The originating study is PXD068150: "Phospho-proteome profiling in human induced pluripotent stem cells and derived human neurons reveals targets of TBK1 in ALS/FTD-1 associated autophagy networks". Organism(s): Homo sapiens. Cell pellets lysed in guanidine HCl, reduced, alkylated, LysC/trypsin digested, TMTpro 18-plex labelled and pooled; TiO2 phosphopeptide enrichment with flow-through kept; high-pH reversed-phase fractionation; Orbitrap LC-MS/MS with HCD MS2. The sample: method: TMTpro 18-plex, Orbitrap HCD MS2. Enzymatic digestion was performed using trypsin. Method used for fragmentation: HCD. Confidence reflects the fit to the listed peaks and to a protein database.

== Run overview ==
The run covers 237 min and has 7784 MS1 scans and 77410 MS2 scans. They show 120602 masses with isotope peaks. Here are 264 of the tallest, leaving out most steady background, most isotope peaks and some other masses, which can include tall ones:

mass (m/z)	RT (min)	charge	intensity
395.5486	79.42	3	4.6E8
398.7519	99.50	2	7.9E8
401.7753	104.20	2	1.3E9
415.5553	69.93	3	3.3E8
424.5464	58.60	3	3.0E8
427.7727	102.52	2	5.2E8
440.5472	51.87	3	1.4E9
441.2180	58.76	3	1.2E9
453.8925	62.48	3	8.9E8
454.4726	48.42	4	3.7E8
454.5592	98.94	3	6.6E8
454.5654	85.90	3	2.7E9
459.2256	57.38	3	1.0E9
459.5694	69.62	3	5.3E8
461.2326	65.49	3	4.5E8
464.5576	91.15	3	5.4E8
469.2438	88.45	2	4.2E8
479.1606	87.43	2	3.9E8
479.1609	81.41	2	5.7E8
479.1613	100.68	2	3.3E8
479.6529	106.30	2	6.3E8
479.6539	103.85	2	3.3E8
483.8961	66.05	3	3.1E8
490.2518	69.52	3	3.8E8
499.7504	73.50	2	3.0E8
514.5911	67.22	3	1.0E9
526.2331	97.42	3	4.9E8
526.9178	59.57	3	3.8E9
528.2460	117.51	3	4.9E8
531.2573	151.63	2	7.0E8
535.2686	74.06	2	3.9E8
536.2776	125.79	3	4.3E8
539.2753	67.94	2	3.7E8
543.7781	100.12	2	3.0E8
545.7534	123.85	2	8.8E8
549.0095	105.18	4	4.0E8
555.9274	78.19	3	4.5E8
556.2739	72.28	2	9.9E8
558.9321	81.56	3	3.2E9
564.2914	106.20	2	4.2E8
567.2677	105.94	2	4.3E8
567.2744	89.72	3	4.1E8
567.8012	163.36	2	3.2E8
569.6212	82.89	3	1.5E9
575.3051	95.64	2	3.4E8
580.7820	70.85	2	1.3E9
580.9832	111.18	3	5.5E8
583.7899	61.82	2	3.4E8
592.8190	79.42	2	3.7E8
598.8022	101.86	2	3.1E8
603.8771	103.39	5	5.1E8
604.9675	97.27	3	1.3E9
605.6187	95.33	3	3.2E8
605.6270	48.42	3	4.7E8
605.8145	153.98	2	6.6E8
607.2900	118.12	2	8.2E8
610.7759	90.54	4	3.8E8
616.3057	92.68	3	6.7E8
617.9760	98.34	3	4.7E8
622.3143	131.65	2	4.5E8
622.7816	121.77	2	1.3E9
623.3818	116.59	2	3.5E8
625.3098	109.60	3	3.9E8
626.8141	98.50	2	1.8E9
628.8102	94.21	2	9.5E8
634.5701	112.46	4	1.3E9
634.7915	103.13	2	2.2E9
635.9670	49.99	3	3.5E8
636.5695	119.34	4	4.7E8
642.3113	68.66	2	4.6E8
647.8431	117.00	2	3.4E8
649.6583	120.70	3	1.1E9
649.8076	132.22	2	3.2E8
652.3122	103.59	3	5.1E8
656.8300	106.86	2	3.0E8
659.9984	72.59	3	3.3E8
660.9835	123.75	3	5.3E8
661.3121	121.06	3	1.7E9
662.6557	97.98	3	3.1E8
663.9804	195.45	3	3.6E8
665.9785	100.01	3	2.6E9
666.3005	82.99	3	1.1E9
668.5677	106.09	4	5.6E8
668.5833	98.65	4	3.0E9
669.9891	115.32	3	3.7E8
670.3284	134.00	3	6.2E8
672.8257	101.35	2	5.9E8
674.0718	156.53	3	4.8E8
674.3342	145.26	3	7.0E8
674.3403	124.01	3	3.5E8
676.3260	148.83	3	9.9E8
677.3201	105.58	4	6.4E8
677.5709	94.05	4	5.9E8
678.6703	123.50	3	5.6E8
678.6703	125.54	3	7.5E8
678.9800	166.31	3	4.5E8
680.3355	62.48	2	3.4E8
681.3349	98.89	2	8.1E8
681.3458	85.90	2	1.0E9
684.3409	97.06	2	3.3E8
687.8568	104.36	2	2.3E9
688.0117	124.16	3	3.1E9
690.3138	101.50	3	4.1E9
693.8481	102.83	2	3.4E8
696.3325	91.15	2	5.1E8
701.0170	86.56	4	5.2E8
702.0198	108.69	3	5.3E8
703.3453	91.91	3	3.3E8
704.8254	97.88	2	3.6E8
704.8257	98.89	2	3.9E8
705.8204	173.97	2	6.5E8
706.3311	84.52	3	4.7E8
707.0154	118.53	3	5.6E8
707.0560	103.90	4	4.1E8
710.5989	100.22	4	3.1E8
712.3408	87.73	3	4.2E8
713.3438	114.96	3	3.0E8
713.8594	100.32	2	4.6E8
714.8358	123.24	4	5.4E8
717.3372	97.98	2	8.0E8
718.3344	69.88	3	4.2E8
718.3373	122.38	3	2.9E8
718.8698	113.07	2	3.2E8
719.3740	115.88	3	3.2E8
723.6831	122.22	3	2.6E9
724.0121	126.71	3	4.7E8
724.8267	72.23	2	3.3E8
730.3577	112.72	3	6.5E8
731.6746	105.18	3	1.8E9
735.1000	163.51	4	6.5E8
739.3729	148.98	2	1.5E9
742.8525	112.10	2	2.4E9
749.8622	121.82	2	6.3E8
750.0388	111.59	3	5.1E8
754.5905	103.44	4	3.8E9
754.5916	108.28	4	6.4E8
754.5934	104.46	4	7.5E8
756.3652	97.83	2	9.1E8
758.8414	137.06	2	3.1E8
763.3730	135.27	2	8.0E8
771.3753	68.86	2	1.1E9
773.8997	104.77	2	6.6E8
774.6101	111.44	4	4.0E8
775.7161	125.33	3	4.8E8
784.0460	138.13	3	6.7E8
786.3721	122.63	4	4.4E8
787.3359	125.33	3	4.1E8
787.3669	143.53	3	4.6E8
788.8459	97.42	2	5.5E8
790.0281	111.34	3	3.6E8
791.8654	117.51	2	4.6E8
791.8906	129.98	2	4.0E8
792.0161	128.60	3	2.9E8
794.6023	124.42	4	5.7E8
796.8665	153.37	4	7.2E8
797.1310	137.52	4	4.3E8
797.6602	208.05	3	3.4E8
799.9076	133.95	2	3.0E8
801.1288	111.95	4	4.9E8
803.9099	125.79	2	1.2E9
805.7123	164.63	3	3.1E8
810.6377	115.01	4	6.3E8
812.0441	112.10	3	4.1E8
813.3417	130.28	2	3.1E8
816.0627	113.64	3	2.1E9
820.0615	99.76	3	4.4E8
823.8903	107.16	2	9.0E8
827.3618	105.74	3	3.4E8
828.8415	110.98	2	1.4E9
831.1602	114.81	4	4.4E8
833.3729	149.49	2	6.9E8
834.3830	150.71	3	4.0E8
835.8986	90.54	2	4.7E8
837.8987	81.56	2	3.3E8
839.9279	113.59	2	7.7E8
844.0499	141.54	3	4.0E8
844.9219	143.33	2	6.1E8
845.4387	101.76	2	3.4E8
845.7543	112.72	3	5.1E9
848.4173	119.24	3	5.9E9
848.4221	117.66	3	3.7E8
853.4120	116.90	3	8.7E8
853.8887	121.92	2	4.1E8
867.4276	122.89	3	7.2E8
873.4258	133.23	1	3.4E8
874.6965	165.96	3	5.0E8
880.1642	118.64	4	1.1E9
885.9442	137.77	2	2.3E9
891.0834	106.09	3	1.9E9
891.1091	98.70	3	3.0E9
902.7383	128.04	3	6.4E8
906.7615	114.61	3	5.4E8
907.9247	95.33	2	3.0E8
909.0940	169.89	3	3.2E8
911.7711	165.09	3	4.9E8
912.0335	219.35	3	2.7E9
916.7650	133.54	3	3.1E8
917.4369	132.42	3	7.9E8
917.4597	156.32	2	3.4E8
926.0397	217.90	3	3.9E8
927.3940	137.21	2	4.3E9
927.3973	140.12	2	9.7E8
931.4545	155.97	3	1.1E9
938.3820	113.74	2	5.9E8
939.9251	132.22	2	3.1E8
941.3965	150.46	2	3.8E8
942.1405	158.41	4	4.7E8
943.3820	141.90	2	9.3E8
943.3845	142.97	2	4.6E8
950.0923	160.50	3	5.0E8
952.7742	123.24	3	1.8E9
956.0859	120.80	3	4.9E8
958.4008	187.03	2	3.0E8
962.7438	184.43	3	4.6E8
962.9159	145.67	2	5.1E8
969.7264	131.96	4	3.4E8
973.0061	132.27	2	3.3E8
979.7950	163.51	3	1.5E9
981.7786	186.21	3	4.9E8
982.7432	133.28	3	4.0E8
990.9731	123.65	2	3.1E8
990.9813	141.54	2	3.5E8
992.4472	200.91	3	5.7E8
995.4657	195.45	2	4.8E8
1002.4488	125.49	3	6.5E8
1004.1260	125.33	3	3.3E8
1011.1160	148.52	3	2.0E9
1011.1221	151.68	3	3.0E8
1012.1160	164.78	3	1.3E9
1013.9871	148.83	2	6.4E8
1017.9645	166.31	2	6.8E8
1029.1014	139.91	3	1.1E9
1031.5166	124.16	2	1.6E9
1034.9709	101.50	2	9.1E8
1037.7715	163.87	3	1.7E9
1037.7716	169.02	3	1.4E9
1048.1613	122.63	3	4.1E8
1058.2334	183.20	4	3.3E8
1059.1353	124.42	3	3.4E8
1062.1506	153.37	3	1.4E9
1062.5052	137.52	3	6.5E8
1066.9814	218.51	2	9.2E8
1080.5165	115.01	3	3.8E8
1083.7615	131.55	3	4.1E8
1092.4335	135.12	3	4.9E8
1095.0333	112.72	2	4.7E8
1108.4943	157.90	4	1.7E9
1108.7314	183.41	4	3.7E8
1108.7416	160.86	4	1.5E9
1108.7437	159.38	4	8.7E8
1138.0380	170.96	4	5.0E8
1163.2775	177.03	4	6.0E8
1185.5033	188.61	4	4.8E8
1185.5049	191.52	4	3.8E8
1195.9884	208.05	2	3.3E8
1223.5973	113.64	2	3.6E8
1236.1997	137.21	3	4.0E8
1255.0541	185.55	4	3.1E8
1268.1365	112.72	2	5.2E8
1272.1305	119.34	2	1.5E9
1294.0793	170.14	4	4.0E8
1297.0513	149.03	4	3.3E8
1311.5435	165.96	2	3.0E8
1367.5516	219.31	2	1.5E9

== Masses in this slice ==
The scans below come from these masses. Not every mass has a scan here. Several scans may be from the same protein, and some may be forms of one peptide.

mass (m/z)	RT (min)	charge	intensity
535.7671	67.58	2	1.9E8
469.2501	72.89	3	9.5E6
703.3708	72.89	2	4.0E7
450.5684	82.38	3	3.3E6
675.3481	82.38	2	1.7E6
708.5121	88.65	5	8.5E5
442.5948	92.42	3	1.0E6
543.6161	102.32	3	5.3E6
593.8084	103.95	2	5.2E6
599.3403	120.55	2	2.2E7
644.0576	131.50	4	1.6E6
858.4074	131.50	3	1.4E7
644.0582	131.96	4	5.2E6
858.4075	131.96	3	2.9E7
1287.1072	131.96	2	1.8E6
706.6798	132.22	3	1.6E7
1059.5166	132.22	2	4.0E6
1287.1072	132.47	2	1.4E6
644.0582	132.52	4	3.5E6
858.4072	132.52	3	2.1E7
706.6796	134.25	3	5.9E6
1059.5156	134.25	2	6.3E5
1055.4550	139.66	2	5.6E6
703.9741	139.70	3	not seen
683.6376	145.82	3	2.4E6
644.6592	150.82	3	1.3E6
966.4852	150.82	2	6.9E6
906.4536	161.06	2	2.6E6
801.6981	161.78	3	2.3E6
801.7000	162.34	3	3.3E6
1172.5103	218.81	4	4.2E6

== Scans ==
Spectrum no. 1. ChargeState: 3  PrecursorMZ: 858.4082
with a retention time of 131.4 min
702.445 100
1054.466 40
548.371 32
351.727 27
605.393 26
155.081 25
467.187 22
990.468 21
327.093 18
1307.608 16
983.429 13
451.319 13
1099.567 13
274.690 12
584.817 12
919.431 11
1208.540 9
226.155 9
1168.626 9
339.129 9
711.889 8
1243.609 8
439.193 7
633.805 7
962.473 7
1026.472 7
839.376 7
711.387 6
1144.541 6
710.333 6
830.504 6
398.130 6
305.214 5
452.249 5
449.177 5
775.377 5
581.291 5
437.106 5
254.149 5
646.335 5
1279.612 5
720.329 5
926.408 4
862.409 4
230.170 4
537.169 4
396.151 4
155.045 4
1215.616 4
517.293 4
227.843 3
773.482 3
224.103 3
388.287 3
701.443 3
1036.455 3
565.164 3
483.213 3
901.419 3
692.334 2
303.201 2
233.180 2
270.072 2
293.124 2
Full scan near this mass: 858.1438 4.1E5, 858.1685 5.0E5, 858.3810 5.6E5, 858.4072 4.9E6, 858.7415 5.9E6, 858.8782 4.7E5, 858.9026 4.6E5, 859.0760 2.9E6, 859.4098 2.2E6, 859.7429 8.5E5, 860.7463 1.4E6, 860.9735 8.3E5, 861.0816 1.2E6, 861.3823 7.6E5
Possible identities:
  [TMTpro]-M[Oxidation]EEESGAPGVPS[Phospho]GN[Deamidated]GAPGPK[TMTpro] (confidence 0.90)
Explained peaks:
m/z 702.45: y4
m/z 1054.47: b7
m/z 548.37: y2
m/z 351.73: y4^2+
m/z 605.39: y3
m/z 155.08: PG internal
m/z 990.47: b7-64
m/z 1307.61: b10
m/z 983.43: b6
m/z 451.32: y1
m/z 274.69: y2^2+
m/z 584.82: y10-98^2+
m/z 919.43: b6-64
m/z 1208.54: b9
m/z 1168.63: y10-98
m/z 711.89: y13-98^2+ M+1
m/z 1243.61: b10-64
m/z 633.81: y10^2+
m/z 1026.47: a7
m/z 839.38: b4
m/z 711.39: y13-98^2+
m/z 1144.54: b9-64
m/z 710.33: b3
m/z 830.50: y6
m/z 305.21: intact tag
m/z 452.25: b1
m/z 775.38: b4-64
m/z 581.29: b2
m/z 437.11: PS[Phospho]GN[Deamidated] internal
m/z 254.15: PGV internal
m/z 646.34: b3-64
m/z 1279.61: a10
m/z 926.41: b5
m/z 862.41: b5-64
m/z 517.29: b2-64
m/z 773.48: y5
m/z 1036.46: b7-18
m/z 565.16: PS[Phospho]GN[Deamidated]GA internal
m/z 303.20: y3^2+

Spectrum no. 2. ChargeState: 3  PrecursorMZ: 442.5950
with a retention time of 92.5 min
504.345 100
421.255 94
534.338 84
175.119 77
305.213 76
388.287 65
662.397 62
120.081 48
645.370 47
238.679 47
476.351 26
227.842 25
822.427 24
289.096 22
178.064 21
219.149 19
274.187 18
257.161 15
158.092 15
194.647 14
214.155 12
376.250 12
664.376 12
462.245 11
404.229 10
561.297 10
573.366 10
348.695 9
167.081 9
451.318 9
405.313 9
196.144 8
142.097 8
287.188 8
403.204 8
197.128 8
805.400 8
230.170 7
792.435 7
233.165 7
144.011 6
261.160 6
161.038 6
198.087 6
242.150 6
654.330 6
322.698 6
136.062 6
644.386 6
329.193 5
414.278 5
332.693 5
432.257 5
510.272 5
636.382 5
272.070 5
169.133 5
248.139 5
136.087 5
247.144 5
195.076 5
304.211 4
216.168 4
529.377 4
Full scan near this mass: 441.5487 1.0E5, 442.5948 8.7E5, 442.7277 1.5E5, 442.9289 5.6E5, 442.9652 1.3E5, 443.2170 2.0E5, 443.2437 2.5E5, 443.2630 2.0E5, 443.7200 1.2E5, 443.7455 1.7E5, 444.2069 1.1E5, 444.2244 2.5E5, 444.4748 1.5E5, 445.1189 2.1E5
Possible identities:
  K[TMTpro]AC[Carbamidomethyl]QIFVR (confidence 0.90)
  [TMTpro]-KAC[Carbamidomethyl]QIFVR (confidence 0.05)
Positional isomers that this scan does not fully resolve.
Explained peaks (first sequence):
m/z 504.35: b2
m/z 421.26: y3
m/z 534.34: y4
m/z 175.12: y1
m/z 305.21: intact tag
m/z 662.40: y5
m/z 120.08: immonium F
m/z 645.37: y5-17
m/z 476.35: a2
m/z 822.43: y6
m/z 289.10: C[Carbamidomethyl]Q internal
m/z 219.15: FV-28 internal
m/z 274.19: y2
m/z 257.16: y2-17
m/z 158.09: y1-17
m/z 214.16: QI-28 internal
m/z 664.38: b3
m/z 404.23: y3-17
m/z 405.31: a1
m/z 403.20: y6-17^2+
m/z 805.40: y6-17
m/z 792.44: b4
m/z 233.17: IF-28 internal
m/z 261.16: IF internal
m/z 242.15: QI internal
m/z 332.69: b3^2+
m/z 636.38: a3
m/z 247.14: FV internal

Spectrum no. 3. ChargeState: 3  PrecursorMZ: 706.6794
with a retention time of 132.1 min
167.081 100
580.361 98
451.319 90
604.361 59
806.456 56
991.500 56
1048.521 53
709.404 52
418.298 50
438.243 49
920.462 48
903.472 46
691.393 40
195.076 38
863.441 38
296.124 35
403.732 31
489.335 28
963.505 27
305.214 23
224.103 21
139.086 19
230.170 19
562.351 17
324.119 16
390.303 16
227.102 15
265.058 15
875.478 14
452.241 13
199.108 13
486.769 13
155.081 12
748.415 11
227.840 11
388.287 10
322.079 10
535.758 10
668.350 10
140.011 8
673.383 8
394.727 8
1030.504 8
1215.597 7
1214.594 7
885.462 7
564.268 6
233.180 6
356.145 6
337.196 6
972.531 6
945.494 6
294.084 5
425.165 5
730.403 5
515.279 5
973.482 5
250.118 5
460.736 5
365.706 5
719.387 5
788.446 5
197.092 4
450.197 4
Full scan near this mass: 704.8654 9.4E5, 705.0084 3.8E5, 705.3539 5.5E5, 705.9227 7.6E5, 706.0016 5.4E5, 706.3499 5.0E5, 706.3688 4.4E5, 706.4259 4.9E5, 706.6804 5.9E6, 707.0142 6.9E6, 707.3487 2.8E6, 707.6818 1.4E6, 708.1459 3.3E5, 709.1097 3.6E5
Possible identities:
  [TMTpro]-LADSGDGAGPS[Phospho]PEEK[TMTpro] (confidence 0.99)
Explained peaks:
m/z 580.36: y2
m/z 451.32: y1
m/z 604.36: b3
m/z 806.46: y4
m/z 991.50: b8
m/z 1048.52: b9
m/z 709.40: y3
m/z 418.30: b1
m/z 438.24: y5-98^2+
m/z 920.46: b7
m/z 691.39: b4
m/z 863.44: b6
m/z 403.73: y4^2+
m/z 489.34: b2
m/z 963.51: a8
m/z 305.21: intact tag
m/z 562.35: y2-18
m/z 390.30: a1
m/z 227.10: PE internal
m/z 265.06: PS[Phospho] internal
m/z 875.48: y5-98
m/z 199.11: PE-28 internal
m/z 486.77: y6-98^2+
m/z 155.08: GP internal
m/z 748.42: b5
m/z 322.08: GPS[Phospho] internal
m/z 535.76: y6^2+
m/z 673.38: b4-18
m/z 394.73: y4-18^2+
m/z 1030.50: b9-18
m/z 1215.60: b11-98 M+1
m/z 1214.59: b11-98
m/z 564.27: y7^2+
m/z 356.15: PEE internal
m/z 972.53: y6-98
m/z 730.40: b5-18
m/z 515.28: y7-98^2+
m/z 973.48: b8-18
m/z 788.45: y4-18

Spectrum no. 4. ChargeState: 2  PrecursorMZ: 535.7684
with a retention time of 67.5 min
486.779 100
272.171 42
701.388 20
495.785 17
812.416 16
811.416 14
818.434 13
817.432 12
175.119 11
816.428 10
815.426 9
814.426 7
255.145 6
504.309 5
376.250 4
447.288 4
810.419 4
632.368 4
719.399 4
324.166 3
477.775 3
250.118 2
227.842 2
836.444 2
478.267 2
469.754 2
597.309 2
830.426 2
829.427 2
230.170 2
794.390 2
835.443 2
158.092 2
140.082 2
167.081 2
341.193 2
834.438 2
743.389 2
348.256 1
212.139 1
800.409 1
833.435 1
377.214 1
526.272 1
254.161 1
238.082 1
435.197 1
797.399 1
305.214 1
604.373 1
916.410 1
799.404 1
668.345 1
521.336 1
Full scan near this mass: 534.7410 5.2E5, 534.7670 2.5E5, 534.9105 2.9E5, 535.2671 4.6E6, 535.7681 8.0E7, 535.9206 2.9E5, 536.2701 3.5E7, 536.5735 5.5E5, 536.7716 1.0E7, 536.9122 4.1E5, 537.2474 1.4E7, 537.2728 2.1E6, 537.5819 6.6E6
Possible identities:
  [TMTpro]-AAGQS[Phospho]PR (confidence 0.99)
Explained peaks:
m/z 486.78: parent-98^2+
m/z 272.17: y2
m/z 701.39: b5-98
m/z 175.12: y1
m/z 255.15: y2-17
m/z 504.31: b3
m/z 376.25: b1
m/z 447.29: b2
m/z 632.37: b4
m/z 597.31: y6-98
m/z 158.09: y1-17
m/z 341.19: y3-98
m/z 348.26: a1
m/z 526.27: y5-98
m/z 254.16: y2-18
m/z 305.21: intact tag
m/z 604.37: a4

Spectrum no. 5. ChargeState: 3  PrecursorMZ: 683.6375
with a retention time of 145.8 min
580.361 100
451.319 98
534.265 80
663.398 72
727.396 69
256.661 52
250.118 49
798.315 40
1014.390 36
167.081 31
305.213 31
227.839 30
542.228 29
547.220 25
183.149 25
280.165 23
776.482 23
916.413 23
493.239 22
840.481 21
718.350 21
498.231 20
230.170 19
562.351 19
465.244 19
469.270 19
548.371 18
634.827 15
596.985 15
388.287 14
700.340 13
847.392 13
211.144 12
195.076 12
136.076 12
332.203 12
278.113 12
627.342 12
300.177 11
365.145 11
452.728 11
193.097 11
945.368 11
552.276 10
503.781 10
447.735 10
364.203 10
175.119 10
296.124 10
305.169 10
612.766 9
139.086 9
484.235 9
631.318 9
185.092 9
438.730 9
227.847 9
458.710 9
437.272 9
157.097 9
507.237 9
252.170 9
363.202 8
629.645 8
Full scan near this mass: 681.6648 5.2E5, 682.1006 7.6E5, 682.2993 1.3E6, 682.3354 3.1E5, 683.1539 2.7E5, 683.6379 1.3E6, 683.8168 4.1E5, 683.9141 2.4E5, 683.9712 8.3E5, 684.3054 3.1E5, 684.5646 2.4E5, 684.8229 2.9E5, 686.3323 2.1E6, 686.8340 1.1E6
Possible identities:
  [TMTpro]-C[Carbamidomethyl]S[Phospho]PSES[Phospho]PLM[Oxidation]EK[TMTpro] (confidence 0.85)
  [TMTpro]-C[Carbamidomethyl]SPS[Phospho]ES[Phospho]PLM[Oxidation]EK[TMTpro] (confidence 0.10)
Positional isomers that this scan does not fully resolve.
Explained peaks (first sequence):
m/z 580.36: y2
m/z 451.32: y1
m/z 534.27: b2-98
m/z 663.40: y3-64
m/z 727.40: y3
m/z 798.32: b4-18
m/z 1014.39: b6-98
m/z 167.08: PS-18 internal
m/z 305.21: intact tag
m/z 183.15: PL-28 internal
m/z 776.48: y4-64
m/z 840.48: y4
m/z 718.35: b4-98
m/z 562.35: y2-18
m/z 465.24: b1
m/z 469.27: y5^2+
m/z 847.39: b5-98
m/z 211.14: PL internal
m/z 332.20: y3-64^2+
m/z 945.37: b5
m/z 503.78: y6-98^2+
m/z 364.20: y3^2+
m/z 631.32: b3-98
m/z 185.09: PS internal
m/z 437.27: y5-64^2+
m/z 157.10: PS-28 internal

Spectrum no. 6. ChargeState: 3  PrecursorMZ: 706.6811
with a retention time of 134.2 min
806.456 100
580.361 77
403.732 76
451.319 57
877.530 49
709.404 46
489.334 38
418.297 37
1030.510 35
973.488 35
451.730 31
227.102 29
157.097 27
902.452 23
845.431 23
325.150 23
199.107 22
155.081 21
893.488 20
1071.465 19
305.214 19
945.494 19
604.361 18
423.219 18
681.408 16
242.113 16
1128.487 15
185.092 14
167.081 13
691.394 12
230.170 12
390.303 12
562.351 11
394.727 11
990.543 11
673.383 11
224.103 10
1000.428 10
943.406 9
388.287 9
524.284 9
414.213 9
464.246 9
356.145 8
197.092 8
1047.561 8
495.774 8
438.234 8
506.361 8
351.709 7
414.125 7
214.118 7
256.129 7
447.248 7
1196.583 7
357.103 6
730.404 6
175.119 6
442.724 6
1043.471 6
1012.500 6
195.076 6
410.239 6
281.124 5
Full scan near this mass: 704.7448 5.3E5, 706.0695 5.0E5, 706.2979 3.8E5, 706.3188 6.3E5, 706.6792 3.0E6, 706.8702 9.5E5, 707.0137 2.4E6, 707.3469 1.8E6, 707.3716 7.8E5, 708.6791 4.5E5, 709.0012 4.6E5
The same precursor as scan 3, but 2 min later. A modification may sit on another residue here, which would move the fragments between the two sites. Recurring here: scan 3's b1, b2, b3, y1, y2, y3, y4 and y4^2+.
Possible identities:
  [TMTpro]-LADS[Phospho]GDGAGPSPEEK[TMTpro] (confidence 0.99)
Explained peaks:
m/z 806.46: y4
m/z 580.36: y2
m/z 403.73: y4^2+
m/z 451.32: y1
m/z 709.40: y3
m/z 489.33: b2
m/z 418.30: b1
m/z 1030.51: b9-98
m/z 973.49: b8-98
m/z 227.10: PE internal
m/z 157.10: PS-28 internal
m/z 902.45: b7-98
m/z 845.43: b6-98
m/z 199.11: PE-28 internal
m/z 155.08: GP internal
m/z 893.49: y5
m/z 1071.47: b8
m/z 305.21: intact tag
m/z 604.36: b3
m/z 242.11: GPS internal
m/z 1128.49: b9
m/z 185.09: PS internal
m/z 167.08: PS-18 internal
m/z 691.39: y3-18
m/z 390.30: a1
m/z 562.35: y2-18
m/z 394.73: y4-18^2+
m/z 990.54: y6
m/z 673.38: b4-98
m/z 224.10: GPS-18 internal
m/z 1000.43: b7
m/z 943.41: b6
m/z 524.28: y7^2+
m/z 356.15: PEE internal
m/z 1047.56: y7
m/z 495.77: y6^2+
m/z 447.25: y5^2+
m/z 730.40: b5-98
m/z 1043.47: a8

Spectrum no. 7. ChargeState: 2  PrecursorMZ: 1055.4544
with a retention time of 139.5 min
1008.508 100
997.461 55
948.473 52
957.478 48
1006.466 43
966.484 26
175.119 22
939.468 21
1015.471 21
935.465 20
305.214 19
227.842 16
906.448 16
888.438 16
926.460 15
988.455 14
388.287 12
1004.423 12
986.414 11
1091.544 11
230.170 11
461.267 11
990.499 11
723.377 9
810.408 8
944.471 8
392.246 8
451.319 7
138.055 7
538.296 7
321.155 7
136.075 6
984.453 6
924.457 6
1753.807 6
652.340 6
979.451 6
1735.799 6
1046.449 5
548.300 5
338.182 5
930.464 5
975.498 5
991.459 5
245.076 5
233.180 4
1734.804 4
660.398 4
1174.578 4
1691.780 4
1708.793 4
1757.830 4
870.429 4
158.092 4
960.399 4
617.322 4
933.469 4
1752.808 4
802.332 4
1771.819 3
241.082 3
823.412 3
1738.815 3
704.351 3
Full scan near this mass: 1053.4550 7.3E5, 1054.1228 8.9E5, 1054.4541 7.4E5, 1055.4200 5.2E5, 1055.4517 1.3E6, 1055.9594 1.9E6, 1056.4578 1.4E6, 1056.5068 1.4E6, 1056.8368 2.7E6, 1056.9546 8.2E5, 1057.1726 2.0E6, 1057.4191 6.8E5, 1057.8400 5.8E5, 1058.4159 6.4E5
Possible identities:
  [TMTpro]-SS[Phospho]SSSTT[Phospho]PTSANSLYR (confidence 0.55)
  [TMTpro]-SSS[Phospho]SSTT[Phospho]PTSANSLYR (confidence 0.25)
  [TMTpro]-SSSS[Phospho]STT[Phospho]PTSANSLYR (confidence 0.10)
Positional isomers that this scan does not fully resolve.
Explained peaks (first sequence):
m/z 1008.51: y9
m/z 1006.47: parent-98^2+
m/z 175.12: y1
m/z 305.21: intact tag
m/z 1004.42: b7-98
m/z 1091.54: y10-98
m/z 461.27: b2-98
m/z 990.50: y9-18
m/z 723.38: y6
m/z 810.41: y7
m/z 392.25: b1
m/z 538.30: y4
m/z 321.16: y2-17
m/z 136.08: immonium Y
m/z 652.34: y5
m/z 1046.45: parent-18^2+
m/z 548.30: b3-98
m/z 338.18: y2
m/z 158.09: y1-17
m/z 802.33: b5-18
m/z 823.41: b6-98

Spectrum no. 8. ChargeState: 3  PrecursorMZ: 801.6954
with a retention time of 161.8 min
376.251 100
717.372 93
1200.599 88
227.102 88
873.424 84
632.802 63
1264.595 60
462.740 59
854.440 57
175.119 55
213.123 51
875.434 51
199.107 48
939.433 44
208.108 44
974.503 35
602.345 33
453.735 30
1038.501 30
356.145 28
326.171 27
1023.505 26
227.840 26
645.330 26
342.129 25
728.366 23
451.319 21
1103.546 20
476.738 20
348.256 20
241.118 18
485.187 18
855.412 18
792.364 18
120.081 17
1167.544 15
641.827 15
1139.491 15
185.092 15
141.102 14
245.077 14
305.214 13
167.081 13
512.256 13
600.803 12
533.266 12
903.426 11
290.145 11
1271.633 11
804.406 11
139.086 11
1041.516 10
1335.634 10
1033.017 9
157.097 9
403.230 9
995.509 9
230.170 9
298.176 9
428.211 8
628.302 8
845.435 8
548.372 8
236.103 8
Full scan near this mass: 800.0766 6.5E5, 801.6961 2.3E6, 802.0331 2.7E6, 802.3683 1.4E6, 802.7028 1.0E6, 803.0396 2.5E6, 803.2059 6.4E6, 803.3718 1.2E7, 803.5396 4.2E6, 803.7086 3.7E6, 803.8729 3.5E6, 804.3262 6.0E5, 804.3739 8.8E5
Possible identities:
  [TMTpro]-APEDSS[Phospho]PAPEVFM[Oxidation]NQLDR (confidence 0.85)
  something unlisted (confidence 0.15)
Explained peaks:
m/z 376.25: b1
m/z 717.37: b4
m/z 1200.60: y10-64
m/z 227.10: PE internal
m/z 873.42: b6-98
m/z 632.80: y10^2+
m/z 1264.60: y10
m/z 175.12: y1
m/z 875.43: y7-64
m/z 199.11: PE-28 internal
m/z 939.43: y7
m/z 974.50: y8-64
m/z 602.35: b3
m/z 1038.50: y8
m/z 326.17: PEV internal
m/z 645.33: y5
m/z 342.13: PED internal
m/z 728.37: y6-64
m/z 1103.55: y9-64
m/z 348.26: a1
m/z 792.36: y6
m/z 120.08: immonium F
m/z 1167.54: y9
m/z 1139.49: b8
m/z 245.08: ED internal
m/z 305.21: intact tag
m/z 600.80: y10-64^2+
m/z 290.15: y2
m/z 1271.63: y11-64
m/z 804.41: b5
m/z 1041.52: b8-98
m/z 1335.63: y11
m/z 403.23: y3
m/z 628.30: y5-17

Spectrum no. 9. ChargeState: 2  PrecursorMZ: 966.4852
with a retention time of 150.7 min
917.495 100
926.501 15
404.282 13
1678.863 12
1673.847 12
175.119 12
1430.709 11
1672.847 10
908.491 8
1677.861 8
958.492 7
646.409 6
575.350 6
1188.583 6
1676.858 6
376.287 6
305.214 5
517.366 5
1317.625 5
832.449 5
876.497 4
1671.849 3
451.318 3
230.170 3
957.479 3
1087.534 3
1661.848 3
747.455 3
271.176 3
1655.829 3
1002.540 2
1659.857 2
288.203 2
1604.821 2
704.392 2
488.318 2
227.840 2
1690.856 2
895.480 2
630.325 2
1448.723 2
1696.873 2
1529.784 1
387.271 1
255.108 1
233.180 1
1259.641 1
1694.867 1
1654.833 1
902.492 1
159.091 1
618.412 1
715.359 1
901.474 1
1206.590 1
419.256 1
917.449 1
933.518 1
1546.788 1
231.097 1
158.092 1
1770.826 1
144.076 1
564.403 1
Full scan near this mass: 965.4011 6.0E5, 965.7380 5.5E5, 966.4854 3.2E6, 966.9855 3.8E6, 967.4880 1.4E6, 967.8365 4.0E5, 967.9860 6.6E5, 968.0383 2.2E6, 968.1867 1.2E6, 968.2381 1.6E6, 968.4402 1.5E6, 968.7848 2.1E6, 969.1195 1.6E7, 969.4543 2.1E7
Possible identities:
  [TMTpro]-VLETEGS[Phospho]QESTVIR (confidence 0.99)
Explained peaks:
m/z 917.50: parent-98^2+
m/z 404.28: b1
m/z 175.12: y1
m/z 1430.71: y13-98
m/z 958.49: y9-98
m/z 646.41: b3
m/z 575.35: y5
m/z 1188.58: y11-98
m/z 376.29: a1
m/z 305.21: intact tag
m/z 517.37: b2
m/z 1317.63: y12-98
m/z 832.45: y7
m/z 876.50: b5
m/z 957.48: parent-18^2+
m/z 1087.53: y10-98
m/z 747.46: b4
m/z 271.18: y2-17
m/z 1002.54: b7-98
m/z 288.20: y2
m/z 704.39: y6
m/z 488.32: y4
m/z 387.27: y3
m/z 1259.64: b9-98
m/z 618.41: a3
m/z 901.47: y8-98
m/z 933.52: b6
m/z 1546.79: b12-98
m/z 231.10: ET internal
m/z 158.09: y1-17

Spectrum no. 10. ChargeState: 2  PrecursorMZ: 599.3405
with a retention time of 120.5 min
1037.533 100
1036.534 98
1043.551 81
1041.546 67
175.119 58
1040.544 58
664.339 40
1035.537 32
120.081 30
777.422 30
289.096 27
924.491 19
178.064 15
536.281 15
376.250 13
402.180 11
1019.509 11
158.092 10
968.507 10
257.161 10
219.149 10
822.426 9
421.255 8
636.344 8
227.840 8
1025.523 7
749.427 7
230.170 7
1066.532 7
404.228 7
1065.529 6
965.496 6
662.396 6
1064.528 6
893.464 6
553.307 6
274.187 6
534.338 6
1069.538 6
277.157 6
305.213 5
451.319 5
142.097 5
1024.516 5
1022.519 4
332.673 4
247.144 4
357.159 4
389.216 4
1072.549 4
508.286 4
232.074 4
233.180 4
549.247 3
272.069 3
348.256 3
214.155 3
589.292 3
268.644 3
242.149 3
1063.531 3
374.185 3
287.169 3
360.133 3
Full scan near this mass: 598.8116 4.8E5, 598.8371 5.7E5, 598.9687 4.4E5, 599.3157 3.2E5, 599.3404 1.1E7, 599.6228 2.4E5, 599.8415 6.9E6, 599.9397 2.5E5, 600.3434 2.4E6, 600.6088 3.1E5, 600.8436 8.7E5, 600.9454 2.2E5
Against scan 2, this peptide measures about 128.10 Da lighter. The peaks in common include that scan's y1, y2, y3, y4, y5 and y6. Moved by the same mass: that scan's b2 to 376.25 (b1 here), b3 to 536.28 (b2 here), b4 to 664.34 (b3 here).
Possible identities:
  [TMTpro]-AC[Carbamidomethyl]QIFVR (confidence 0.99)
Explained peaks:
m/z 175.12: y1
m/z 664.34: b3
m/z 120.08: immonium F
m/z 777.42: b4
m/z 924.49: b5
m/z 536.28: b2
m/z 376.25: b1
m/z 402.18: C[Carbamidomethyl]QI internal
m/z 158.09: y1-17
m/z 257.16: y2-17
m/z 822.43: y6
m/z 421.26: y3
m/z 636.34: a3
m/z 749.43: a4
m/z 404.23: y3-17
m/z 662.40: y5
m/z 274.19: y2
m/z 534.34: y4
m/z 305.21: intact tag
m/z 389.22: QIF internal
m/z 508.29: a2
m/z 549.25: C[Carbamidomethyl]QIF internal
m/z 348.26: a1

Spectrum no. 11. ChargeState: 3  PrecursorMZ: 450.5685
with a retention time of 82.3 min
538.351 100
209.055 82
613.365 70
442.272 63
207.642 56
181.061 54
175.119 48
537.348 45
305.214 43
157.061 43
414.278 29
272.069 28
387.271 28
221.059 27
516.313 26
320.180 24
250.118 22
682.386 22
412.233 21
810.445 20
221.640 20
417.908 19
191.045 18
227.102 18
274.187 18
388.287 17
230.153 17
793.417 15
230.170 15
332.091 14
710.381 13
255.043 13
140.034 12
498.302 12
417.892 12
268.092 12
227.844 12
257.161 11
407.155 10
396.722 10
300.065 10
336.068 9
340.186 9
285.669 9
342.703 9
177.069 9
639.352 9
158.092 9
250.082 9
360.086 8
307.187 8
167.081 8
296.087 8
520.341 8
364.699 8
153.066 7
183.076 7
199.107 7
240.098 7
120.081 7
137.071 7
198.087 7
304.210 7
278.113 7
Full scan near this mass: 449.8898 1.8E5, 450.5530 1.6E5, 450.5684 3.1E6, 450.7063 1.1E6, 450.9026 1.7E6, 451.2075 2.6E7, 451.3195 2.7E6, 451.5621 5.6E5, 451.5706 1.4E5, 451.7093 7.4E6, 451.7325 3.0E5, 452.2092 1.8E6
Possible identities:
  [TMTpro]-HQS[Phospho]PEIVR (confidence 0.99)
Explained peaks:
m/z 613.37: y5
m/z 442.27: b1
m/z 175.12: y1
m/z 305.21: intact tag
m/z 414.28: a1
m/z 387.27: y3
m/z 516.31: y4
m/z 320.18: b3-98^2+
m/z 682.39: y6-98
m/z 810.45: y7-98
m/z 221.64: b1^2+
m/z 417.91: parent-98^3+
m/z 274.19: y2
m/z 498.30: y4-18
m/z 257.16: y2-17
m/z 340.19: PEI internal
m/z 285.67: b2^2+
m/z 639.35: b3-98
m/z 158.09: y1-17
m/z 307.19: y5^2+

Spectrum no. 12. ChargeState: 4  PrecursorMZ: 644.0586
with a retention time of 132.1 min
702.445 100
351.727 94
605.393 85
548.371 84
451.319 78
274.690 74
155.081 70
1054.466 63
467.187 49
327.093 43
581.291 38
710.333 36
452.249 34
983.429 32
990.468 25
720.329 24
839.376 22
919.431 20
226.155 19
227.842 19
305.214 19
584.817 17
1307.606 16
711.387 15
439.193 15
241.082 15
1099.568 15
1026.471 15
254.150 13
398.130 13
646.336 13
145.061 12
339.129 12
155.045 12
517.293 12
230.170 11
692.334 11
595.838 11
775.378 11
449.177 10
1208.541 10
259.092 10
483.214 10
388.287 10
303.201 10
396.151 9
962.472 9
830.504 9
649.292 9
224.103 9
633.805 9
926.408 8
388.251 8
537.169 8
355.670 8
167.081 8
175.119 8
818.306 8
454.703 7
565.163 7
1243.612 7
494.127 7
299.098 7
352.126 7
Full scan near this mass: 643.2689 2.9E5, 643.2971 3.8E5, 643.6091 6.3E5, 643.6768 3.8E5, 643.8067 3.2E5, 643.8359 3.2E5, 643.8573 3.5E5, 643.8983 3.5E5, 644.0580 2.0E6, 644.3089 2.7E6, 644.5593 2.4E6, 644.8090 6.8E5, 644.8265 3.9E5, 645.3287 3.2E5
The same neutral mass as scan 1, in a different charge state. Shared peaks include scan 1's y2, y2^2+, y3, y3^2+, y4, y4^2+, y6 and y10^2+.
Possible identities:
  [TMTpro]-M[Oxidation]EEESGAPGVPS[Phospho]GN[Deamidated]GAPGPK[TMTpro] (confidence 0.90)
Explained peaks:
m/z 702.45: y4
m/z 351.73: y4^2+
m/z 605.39: y3
m/z 548.37: y2
m/z 451.32: y1
m/z 274.69: y2^2+
m/z 155.08: PG internal
m/z 1054.47: b7
m/z 581.29: b2
m/z 710.33: b3
m/z 452.25: b1
m/z 983.43: b6
m/z 990.47: b7-64
m/z 839.38: b4
m/z 919.43: b6-64
m/z 305.21: intact tag
m/z 584.82: y10-98^2+
m/z 1307.61: b10
m/z 711.39: y13-98^2+
m/z 241.08: EE-18 internal
m/z 1026.47: a7
m/z 254.15: PGV internal
m/z 646.34: b3-64
m/z 145.06: SG internal
m/z 517.29: b2-64
m/z 775.38: b4-64
m/z 1208.54: b9
m/z 259.09: EE internal
m/z 303.20: y3^2+
m/z 830.50: y6
m/z 633.81: y10^2+
m/z 926.41: b5
m/z 565.16: PS[Phospho]GN[Deamidated]GA internal
m/z 1243.61: b10-64
m/z 494.13: PS[Phospho]GN[Deamidated]G internal

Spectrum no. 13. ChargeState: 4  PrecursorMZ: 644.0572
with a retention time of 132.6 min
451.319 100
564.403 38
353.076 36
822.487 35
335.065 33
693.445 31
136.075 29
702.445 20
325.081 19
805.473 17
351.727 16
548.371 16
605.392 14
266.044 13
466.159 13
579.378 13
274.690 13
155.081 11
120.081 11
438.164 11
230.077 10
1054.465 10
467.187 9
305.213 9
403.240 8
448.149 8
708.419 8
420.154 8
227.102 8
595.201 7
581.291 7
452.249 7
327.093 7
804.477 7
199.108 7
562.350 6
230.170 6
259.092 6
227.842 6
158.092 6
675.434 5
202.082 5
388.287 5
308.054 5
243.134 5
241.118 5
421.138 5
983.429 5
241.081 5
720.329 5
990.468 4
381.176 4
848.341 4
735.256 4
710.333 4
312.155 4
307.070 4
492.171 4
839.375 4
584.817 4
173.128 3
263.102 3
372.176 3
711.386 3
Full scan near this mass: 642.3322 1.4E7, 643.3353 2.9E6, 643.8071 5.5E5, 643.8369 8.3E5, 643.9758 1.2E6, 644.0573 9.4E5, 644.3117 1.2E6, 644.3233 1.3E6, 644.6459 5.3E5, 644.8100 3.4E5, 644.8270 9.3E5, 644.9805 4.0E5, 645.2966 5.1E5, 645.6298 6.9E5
The same neutral mass as scan 1, in a different charge state. Recurring here: that scan's b6, b7, y1, y2, y2^2+, y3, y4 and y4^2+.
Possible identities:
  [TMTpro]-M[Oxidation]EEESGAPGVPS[Phospho]GN[Deamidated]GAPGPK[TMTpro] (confidence 0.90)
Explained peaks:
m/z 451.32: y1
m/z 702.45: y4
m/z 351.73: y4^2+
m/z 548.37: y2
m/z 605.39: y3
m/z 274.69: y2^2+
m/z 230.08: GN[Deamidated]G internal
m/z 1054.47: b7
m/z 305.21: intact tag
m/z 581.29: b2
m/z 452.25: b1
m/z 983.43: b6
m/z 990.47: b7-64
m/z 710.33: b3
m/z 839.38: b4
m/z 584.82: y10-98^2+
m/z 711.39: y13-98^2+

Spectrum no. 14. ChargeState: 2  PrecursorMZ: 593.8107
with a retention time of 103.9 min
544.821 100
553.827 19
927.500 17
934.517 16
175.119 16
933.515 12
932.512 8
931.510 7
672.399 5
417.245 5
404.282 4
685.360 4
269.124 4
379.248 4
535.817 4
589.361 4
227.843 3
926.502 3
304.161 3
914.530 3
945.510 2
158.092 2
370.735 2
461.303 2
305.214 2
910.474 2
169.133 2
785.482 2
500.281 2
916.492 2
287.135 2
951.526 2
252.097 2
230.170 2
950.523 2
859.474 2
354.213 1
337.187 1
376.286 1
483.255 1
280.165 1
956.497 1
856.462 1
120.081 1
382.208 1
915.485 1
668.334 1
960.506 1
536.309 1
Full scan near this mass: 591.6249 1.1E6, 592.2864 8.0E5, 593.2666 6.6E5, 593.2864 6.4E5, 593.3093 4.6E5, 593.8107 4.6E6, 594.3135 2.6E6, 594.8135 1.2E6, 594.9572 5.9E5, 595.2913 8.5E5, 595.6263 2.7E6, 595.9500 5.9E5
Possible identities:
  [TMTpro]-VGQT[Phospho]IER (confidence 0.99)
Explained peaks:
m/z 544.82: parent-98^2+
m/z 175.12: y1
m/z 672.40: b4-98
m/z 417.25: y3
m/z 404.28: b1
m/z 685.36: y6-98
m/z 589.36: b3
m/z 304.16: y2
m/z 914.53: b6-98
m/z 158.09: y1-17
m/z 461.30: b2
m/z 305.21: intact tag
m/z 785.48: b5-98
m/z 500.28: y4-98
m/z 287.14: y2-17
m/z 376.29: a1

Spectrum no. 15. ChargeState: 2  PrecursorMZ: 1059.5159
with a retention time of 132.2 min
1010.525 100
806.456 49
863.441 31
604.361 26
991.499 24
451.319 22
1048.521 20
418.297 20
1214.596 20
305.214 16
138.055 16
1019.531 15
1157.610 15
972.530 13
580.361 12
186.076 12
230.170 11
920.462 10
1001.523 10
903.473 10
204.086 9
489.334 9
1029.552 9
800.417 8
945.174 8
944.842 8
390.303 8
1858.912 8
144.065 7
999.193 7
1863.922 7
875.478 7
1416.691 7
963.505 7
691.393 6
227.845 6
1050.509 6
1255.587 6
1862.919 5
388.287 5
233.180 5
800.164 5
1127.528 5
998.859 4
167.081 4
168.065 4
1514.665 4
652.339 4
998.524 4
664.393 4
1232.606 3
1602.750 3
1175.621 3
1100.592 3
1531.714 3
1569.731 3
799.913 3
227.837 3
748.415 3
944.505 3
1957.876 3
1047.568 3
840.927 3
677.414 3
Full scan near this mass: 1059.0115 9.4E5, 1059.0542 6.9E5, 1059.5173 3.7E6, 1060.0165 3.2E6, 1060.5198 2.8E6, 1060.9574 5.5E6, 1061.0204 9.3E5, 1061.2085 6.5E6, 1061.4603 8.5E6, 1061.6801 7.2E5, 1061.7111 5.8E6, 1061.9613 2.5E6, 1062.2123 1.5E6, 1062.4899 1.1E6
The same neutral mass as scan 3, at another charge and at about the same time. The peaks in common include that scan's b5, b6, b7, b8, b9, y1, y2 and y4.
Possible identities:
  [TMTpro]-LADSGDGAGPS[Phospho]PEEK[TMTpro] (confidence 0.99)
Explained peaks:
m/z 1010.53: parent-98^2+
m/z 806.46: y4
m/z 863.44: b6
m/z 604.36: b3
m/z 991.50: b8
m/z 451.32: y1
m/z 1048.52: b9
m/z 418.30: b1
m/z 1214.60: b11-98
m/z 305.21: intact tag
m/z 1157.61: y9-98
m/z 972.53: y6-98
m/z 580.36: y2
m/z 920.46: b7
m/z 489.33: b2
m/z 1029.55: y7-98
m/z 390.30: a1
m/z 875.48: y5-98
m/z 1416.69: y12-98
m/z 963.51: a8
m/z 691.39: b4
m/z 1050.51: parent-18^2+
m/z 1255.59: y9
m/z 1127.53: y7
m/z 1514.67: y12
m/z 1602.75: y14-98
m/z 1100.59: y8-98
m/z 1531.71: y13-98
m/z 1569.73: b14-98
m/z 748.42: b5

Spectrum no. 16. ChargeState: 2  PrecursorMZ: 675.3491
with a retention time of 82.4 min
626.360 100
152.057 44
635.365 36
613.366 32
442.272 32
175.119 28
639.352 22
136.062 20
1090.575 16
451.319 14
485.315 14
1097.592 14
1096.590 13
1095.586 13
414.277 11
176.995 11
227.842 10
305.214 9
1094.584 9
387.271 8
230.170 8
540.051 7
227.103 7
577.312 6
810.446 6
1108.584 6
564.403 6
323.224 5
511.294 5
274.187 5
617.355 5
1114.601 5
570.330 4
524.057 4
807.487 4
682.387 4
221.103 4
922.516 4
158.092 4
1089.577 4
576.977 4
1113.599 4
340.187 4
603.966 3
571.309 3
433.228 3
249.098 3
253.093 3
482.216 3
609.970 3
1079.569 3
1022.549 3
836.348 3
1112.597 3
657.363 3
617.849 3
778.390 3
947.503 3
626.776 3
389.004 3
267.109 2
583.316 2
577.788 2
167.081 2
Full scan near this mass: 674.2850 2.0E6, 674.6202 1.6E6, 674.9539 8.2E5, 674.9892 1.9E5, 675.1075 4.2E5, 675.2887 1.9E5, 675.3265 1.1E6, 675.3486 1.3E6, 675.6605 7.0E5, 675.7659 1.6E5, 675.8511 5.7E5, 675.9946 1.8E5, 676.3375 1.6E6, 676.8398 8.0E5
Same neutral mass as scan 11, at another charge and at about the same time. Shared peaks include scan 11's b1, y1, y2, y3 and y5.
Possible identities:
  [TMTpro]-HQS[Phospho]PEIVR (confidence 0.99)
Explained peaks:
m/z 626.36: parent-98^2+
m/z 613.37: y5
m/z 442.27: b1
m/z 175.12: y1
m/z 639.35: b3-98
m/z 414.28: a1
m/z 305.21: intact tag
m/z 387.27: y3
m/z 227.10: PE internal
m/z 810.45: y7-98
m/z 274.19: y2
m/z 570.33: b2
m/z 682.39: y6-98
m/z 158.09: y1-17
m/z 340.19: PEI internal
m/z 433.23: b5-98^2+
m/z 482.22: b5^2+

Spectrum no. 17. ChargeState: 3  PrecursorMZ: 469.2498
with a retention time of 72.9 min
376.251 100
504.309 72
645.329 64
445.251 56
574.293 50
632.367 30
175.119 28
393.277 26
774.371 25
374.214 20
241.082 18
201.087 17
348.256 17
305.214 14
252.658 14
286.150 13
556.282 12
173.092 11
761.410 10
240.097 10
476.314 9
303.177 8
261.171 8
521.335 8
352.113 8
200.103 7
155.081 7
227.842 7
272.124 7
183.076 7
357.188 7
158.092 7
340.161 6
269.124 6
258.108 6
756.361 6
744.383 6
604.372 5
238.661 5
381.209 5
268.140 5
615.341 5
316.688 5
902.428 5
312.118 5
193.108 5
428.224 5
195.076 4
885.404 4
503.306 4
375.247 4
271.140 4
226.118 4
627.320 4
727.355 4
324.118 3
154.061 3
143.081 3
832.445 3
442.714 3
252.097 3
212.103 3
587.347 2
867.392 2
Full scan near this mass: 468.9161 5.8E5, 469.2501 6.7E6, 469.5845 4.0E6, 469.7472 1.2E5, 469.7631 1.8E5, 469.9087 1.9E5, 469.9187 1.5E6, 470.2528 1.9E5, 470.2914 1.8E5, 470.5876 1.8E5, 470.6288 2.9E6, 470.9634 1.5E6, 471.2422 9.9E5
Possible identities:
  [TMTpro]-AQQEAEAAQR (confidence 0.99)
Explained peaks:
m/z 376.25: b1
m/z 504.31: b2
m/z 645.33: y6
m/z 445.25: y4
m/z 574.29: y5
m/z 632.37: b3
m/z 175.12: y1
m/z 774.37: y7
m/z 374.21: y3
m/z 201.09: EA internal
m/z 348.26: a1
m/z 305.21: intact tag
m/z 286.15: y2-17
m/z 556.28: y5-18
m/z 173.09: EA-28 internal
m/z 761.41: b4
m/z 240.10: QE-18 internal
m/z 476.31: a2
m/z 303.18: y2
m/z 200.10: AQ internal
m/z 272.12: AEA internal
m/z 183.08: EA-18 internal
m/z 357.19: y3-17
m/z 158.09: y1-17
m/z 258.11: QE internal
m/z 756.36: y7-18
m/z 744.38: b4-17
m/z 604.37: a3
m/z 615.34: b3-17
m/z 902.43: y8
m/z 428.22: y4-17
m/z 885.40: y8-17
m/z 271.14: AAQ internal
m/z 627.32: y6-18
m/z 143.08: AA internal
m/z 832.45: b5
m/z 442.71: y8-18^2+

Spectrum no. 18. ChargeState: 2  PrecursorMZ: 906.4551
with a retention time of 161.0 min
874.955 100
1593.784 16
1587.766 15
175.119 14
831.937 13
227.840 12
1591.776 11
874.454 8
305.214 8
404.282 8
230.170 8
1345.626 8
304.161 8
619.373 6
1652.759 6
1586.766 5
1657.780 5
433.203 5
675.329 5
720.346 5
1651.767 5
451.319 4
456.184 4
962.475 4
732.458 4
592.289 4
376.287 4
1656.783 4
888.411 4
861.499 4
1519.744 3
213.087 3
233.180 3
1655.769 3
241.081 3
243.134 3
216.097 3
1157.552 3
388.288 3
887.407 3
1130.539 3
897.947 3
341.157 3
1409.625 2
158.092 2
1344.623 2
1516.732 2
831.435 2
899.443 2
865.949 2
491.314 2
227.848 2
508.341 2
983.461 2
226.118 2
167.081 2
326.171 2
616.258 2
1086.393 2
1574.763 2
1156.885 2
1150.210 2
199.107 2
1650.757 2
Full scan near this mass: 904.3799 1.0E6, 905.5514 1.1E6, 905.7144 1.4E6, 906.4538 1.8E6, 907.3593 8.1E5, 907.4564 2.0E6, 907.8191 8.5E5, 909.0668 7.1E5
Possible identities:
  [TMTpro]-VSQLEM[Oxidation]ELEEER (confidence 0.99)
Explained peaks:
m/z 175.12: y1
m/z 874.45: parent-64^2+
m/z 305.21: intact tag
m/z 404.28: b1
m/z 304.16: y2
m/z 619.37: b3
m/z 433.20: y3
m/z 675.33: y5
m/z 732.46: b4
m/z 376.29: a1
m/z 861.50: b5
m/z 887.41: y7-64
m/z 897.95: parent-17^2+
m/z 158.09: y1-17
m/z 1344.62: y11-64
m/z 491.31: b2

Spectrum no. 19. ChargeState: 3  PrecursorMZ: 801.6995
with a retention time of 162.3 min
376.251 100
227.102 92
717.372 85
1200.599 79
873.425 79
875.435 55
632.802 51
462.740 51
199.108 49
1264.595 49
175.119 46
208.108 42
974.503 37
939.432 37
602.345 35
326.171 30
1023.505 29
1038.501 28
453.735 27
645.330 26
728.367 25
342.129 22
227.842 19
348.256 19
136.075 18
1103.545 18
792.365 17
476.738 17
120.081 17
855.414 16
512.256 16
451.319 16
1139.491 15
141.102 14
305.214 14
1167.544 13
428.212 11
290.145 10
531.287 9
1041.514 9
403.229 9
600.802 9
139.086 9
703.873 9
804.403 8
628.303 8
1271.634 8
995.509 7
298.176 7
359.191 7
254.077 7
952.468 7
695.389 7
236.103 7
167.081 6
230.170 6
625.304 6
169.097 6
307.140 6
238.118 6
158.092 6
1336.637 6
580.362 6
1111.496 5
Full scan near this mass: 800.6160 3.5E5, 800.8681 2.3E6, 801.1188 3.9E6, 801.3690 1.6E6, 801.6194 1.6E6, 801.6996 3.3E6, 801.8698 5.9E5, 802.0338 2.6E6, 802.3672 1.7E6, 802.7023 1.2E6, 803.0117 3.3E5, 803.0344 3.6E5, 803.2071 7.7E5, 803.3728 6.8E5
The same precursor as scan 8. Recurring here: that scan's y3, y5, y6, y7, y8, y9, y10 and y10^2+.
Possible identities:
  [TMTpro]-APEDSS[Phospho]PAPEVFM[Oxidation]NQLDR (confidence 0.95)
Explained peaks:
m/z 376.25: b1
m/z 227.10: PE internal
m/z 717.37: b4
m/z 1200.60: y10-64
m/z 873.43: b6-98
m/z 875.44: y7-64
m/z 632.80: y10^2+
m/z 199.11: PE-28 internal
m/z 1264.60: y10
m/z 175.12: y1
m/z 974.50: y8-64
m/z 939.43: y7
m/z 602.35: b3
m/z 326.17: PEV internal
m/z 1038.50: y8
m/z 645.33: y5
m/z 728.37: y6-64
m/z 342.13: PED internal
m/z 348.26: a1
m/z 1103.55: y9-64
m/z 792.37: y6
m/z 120.08: immonium F
m/z 1139.49: b8
m/z 141.10: PA-28 internal
m/z 305.21: intact tag
m/z 1167.54: y9
m/z 290.15: y2
m/z 531.29: y4
m/z 1041.51: b8-98
m/z 403.23: y3
m/z 600.80: y10-64^2+
m/z 804.40: b5
m/z 628.30: y5-17
m/z 1271.63: y11-64
m/z 169.10: PA internal
m/z 158.09: y1-17
m/z 1111.50: a8

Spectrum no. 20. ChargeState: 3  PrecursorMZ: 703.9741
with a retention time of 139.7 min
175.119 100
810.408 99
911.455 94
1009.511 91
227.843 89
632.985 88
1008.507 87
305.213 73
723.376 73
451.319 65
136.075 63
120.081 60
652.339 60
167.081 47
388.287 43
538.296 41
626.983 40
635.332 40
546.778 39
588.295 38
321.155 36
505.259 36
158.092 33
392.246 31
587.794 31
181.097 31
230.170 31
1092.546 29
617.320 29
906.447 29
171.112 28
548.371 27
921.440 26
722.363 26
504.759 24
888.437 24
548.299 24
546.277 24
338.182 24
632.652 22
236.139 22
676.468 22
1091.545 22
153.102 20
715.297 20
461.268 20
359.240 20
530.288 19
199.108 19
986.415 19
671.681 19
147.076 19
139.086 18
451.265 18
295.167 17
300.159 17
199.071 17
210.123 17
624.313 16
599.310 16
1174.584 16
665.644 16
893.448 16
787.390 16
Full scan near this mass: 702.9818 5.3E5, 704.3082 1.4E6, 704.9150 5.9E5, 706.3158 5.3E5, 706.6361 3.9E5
Possible identities:
  [TMTpro]-SS[Phospho]SSSTT[Phospho]PTSANSLYR (confidence 0.65)
  [TMTpro]-SSS[Phospho]SSTT[Phospho]PTSANSLYR (confidence 0.20)
  [TMTpro]-SSSS[Phospho]STT[Phospho]PTSANSLYR (confidence 0.10)
Positional isomers that this scan does not fully resolve.
Explained peaks (first sequence):
m/z 175.12: y1
m/z 810.41: y7
m/z 911.46: y8
m/z 1009.51: y9 M+1
m/z 1008.51: y9
m/z 305.21: intact tag
m/z 723.38: y6
m/z 136.08: immonium Y
m/z 652.34: y5
m/z 538.30: y4
m/z 635.33: b4-98
m/z 321.16: y2-17
m/z 158.09: y1-17
m/z 392.25: b1
m/z 181.10: PT-18 internal
m/z 1092.55: y10-98 M+1
m/z 171.11: PT-28 internal
m/z 722.36: b5-98
m/z 504.76: y9^2+
m/z 548.30: b3-98
m/z 546.28: y10-98^2+
m/z 338.18: y2
m/z 1091.55: y10-98
m/z 715.30: b4-18
m/z 461.27: b2-98
m/z 199.11: PT internal
m/z 451.27: y3
m/z 893.45: y8-18

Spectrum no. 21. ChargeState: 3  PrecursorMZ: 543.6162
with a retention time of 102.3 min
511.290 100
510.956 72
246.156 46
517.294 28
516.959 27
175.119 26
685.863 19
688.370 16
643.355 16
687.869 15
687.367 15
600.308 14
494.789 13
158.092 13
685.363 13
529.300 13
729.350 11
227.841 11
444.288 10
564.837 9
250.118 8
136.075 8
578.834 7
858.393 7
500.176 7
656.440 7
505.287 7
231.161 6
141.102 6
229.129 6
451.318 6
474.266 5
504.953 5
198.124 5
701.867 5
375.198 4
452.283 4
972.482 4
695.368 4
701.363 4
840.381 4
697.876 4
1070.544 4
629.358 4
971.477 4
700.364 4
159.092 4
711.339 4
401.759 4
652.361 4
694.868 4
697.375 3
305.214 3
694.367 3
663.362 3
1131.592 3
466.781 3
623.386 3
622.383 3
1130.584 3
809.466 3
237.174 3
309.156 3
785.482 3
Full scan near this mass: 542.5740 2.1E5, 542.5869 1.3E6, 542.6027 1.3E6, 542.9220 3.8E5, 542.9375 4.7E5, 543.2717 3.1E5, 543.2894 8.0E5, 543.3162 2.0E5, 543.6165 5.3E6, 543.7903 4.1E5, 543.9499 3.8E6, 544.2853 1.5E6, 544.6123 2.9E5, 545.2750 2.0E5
Possible identities:
  [TMTpro]-RVLEEGS[Phospho]VEAR (confidence 0.99)
Explained peaks:
m/z 511.29: parent-98^3+ M+1
m/z 510.96: parent-98^3+
m/z 246.16: y2
m/z 175.12: y1
m/z 643.36: b9-98^2+
m/z 600.31: y6-98
m/z 494.79: b6^2+
m/z 158.09: y1-17
m/z 529.30: b7-98^2+
m/z 729.35: y7-98
m/z 578.83: b8-98^2+
m/z 858.39: y8-98
m/z 656.44: b3-17
m/z 231.16: b1^2+
m/z 229.13: y2-17
m/z 474.27: y4
m/z 375.20: y3
m/z 972.48: y9-98 M+1
m/z 1070.54: y10-98
m/z 971.48: y9-98
m/z 401.76: b4^2+
m/z 305.21: intact tag
m/z 785.48: b4-17

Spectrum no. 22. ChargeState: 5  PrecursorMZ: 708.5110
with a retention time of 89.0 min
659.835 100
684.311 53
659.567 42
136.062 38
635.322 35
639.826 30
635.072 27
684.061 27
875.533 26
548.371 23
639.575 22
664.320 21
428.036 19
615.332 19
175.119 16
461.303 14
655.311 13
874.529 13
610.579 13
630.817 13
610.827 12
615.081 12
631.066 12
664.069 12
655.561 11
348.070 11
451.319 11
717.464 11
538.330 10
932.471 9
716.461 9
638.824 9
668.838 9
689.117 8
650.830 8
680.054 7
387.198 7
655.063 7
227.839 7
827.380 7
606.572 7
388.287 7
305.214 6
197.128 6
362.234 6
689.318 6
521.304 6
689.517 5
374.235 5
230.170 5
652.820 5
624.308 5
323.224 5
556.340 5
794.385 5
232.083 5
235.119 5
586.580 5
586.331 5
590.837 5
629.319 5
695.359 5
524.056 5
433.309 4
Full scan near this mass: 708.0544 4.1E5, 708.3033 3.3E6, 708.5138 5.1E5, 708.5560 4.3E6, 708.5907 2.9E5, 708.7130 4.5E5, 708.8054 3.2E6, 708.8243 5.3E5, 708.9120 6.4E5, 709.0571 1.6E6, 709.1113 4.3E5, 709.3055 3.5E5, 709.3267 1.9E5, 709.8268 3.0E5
Possible identities: no reliable match

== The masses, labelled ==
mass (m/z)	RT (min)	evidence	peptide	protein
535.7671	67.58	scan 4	[TMTpro]-AAGQS[Phospho]PR	TBCB
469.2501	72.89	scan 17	[TMTpro]-AQQEAEAAQR	TBCB
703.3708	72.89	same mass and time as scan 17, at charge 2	[TMTpro]-AQQEAEAAQR	TBCB
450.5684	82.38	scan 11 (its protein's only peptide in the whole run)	[TMTpro]-HQS[Phospho]PEIVR	CRCP (rests on one peptide)
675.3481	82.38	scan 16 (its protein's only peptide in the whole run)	[TMTpro]-HQS[Phospho]PEIVR	CRCP (rests on one peptide)
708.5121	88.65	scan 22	unlabelled	-
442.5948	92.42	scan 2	K[TMTpro]AC[Carbamidomethyl]QIFVR (site uncertain)	HNRNPM
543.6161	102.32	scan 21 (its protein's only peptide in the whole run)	[TMTpro]-RVLEEGS[Phospho]VEAR	CCDC124 (rests on one peptide)
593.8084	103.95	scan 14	[TMTpro]-VGQT[Phospho]IER	HNRNPM
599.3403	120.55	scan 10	[TMTpro]-AC[Carbamidomethyl]QIFVR	HNRNPM
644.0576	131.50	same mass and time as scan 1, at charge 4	[TMTpro]-M[Oxidation]EEESGAPGVPS[Phospho]GN[Deamidated]GAPGPK[TMTpro]	HNRNPM
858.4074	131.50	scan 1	[TMTpro]-M[Oxidation]EEESGAPGVPS[Phospho]GN[Deamidated]GAPGPK[TMTpro]	HNRNPM
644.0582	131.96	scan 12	[TMTpro]-M[Oxidation]EEESGAPGVPS[Phospho]GN[Deamidated]GAPGPK[TMTpro]	HNRNPM
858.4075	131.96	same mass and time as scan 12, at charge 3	[TMTpro]-M[Oxidation]EEESGAPGVPS[Phospho]GN[Deamidated]GAPGPK[TMTpro]	HNRNPM
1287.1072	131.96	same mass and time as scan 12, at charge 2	[TMTpro]-M[Oxidation]EEESGAPGVPS[Phospho]GN[Deamidated]GAPGPK[TMTpro]	HNRNPM
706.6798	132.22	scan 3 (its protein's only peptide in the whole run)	[TMTpro]-LADSGDGAGPS[Phospho]PEEK[TMTpro]	GPKOW (rests on one peptide)
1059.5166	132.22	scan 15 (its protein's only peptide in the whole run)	[TMTpro]-LADSGDGAGPS[Phospho]PEEK[TMTpro]	GPKOW (rests on one peptide)
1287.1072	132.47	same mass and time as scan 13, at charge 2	[TMTpro]-M[Oxidation]EEESGAPGVPS[Phospho]GN[Deamidated]GAPGPK[TMTpro]	HNRNPM
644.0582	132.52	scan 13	[TMTpro]-M[Oxidation]EEESGAPGVPS[Phospho]GN[Deamidated]GAPGPK[TMTpro]	HNRNPM
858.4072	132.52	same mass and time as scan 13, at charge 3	[TMTpro]-M[Oxidation]EEESGAPGVPS[Phospho]GN[Deamidated]GAPGPK[TMTpro]	HNRNPM
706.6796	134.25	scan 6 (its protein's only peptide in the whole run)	[TMTpro]-LADS[Phospho]GDGAGPSPEEK[TMTpro]	GPKOW (rests on one peptide)
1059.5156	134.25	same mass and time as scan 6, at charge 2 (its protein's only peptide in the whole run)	[TMTpro]-LADS[Phospho]GDGAGPSPEEK[TMTpro]	GPKOW (rests on one peptide)
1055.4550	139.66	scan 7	[TMTpro]-SS[Phospho]SSSTT[Phospho]PTSANSLYR (site uncertain)	CGNL1
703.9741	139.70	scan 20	[TMTpro]-SS[Phospho]SSSTT[Phospho]PTSANSLYR (site uncertain)	CGNL1
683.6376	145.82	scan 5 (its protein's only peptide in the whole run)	[TMTpro]-C[Carbamidomethyl]S[Phospho]PSES[Phospho]PLM[Oxidation]EK[TMTpro] (site uncertain)	SLC20A1 (rests on one peptide)
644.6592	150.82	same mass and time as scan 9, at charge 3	[TMTpro]-VLETEGS[Phospho]QESTVIR	CGNL1
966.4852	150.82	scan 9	[TMTpro]-VLETEGS[Phospho]QESTVIR	CGNL1
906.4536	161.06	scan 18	[TMTpro]-VSQLEM[Oxidation]ELEEER	CGNL1
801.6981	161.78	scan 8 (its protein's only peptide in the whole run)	[TMTpro]-APEDSS[Phospho]PAPEVFM[Oxidation]NQLDR	KCNK5 (rests on one peptide)
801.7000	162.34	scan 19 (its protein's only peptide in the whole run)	[TMTpro]-APEDSS[Phospho]PAPEVFM[Oxidation]NQLDR	KCNK5 (rests on one peptide)
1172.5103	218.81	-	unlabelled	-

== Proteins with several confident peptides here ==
- Scans 1, 2, 10, 12, 13 and 14: 4 peptides of Heterogeneous nuclear ribonucleoprotein M (HNRNPM, P52272). These scans cover residues 18-37, 504-510 and 651-658 of its 730 residues.
- Scans 4 and 17: 2 peptides of Tubulin-folding cofactor B (TBCB, Q99426). These scans cover residues 139-148 and 169-175 of its 244 residues.
- Scans 7, 9, 18 and 20: 3 peptides of Cingulin-like protein 1 (CGNL1, Q0VF96). These scans cover residues 296-311, 470-483 and 1070-1081 of its 1302 residues.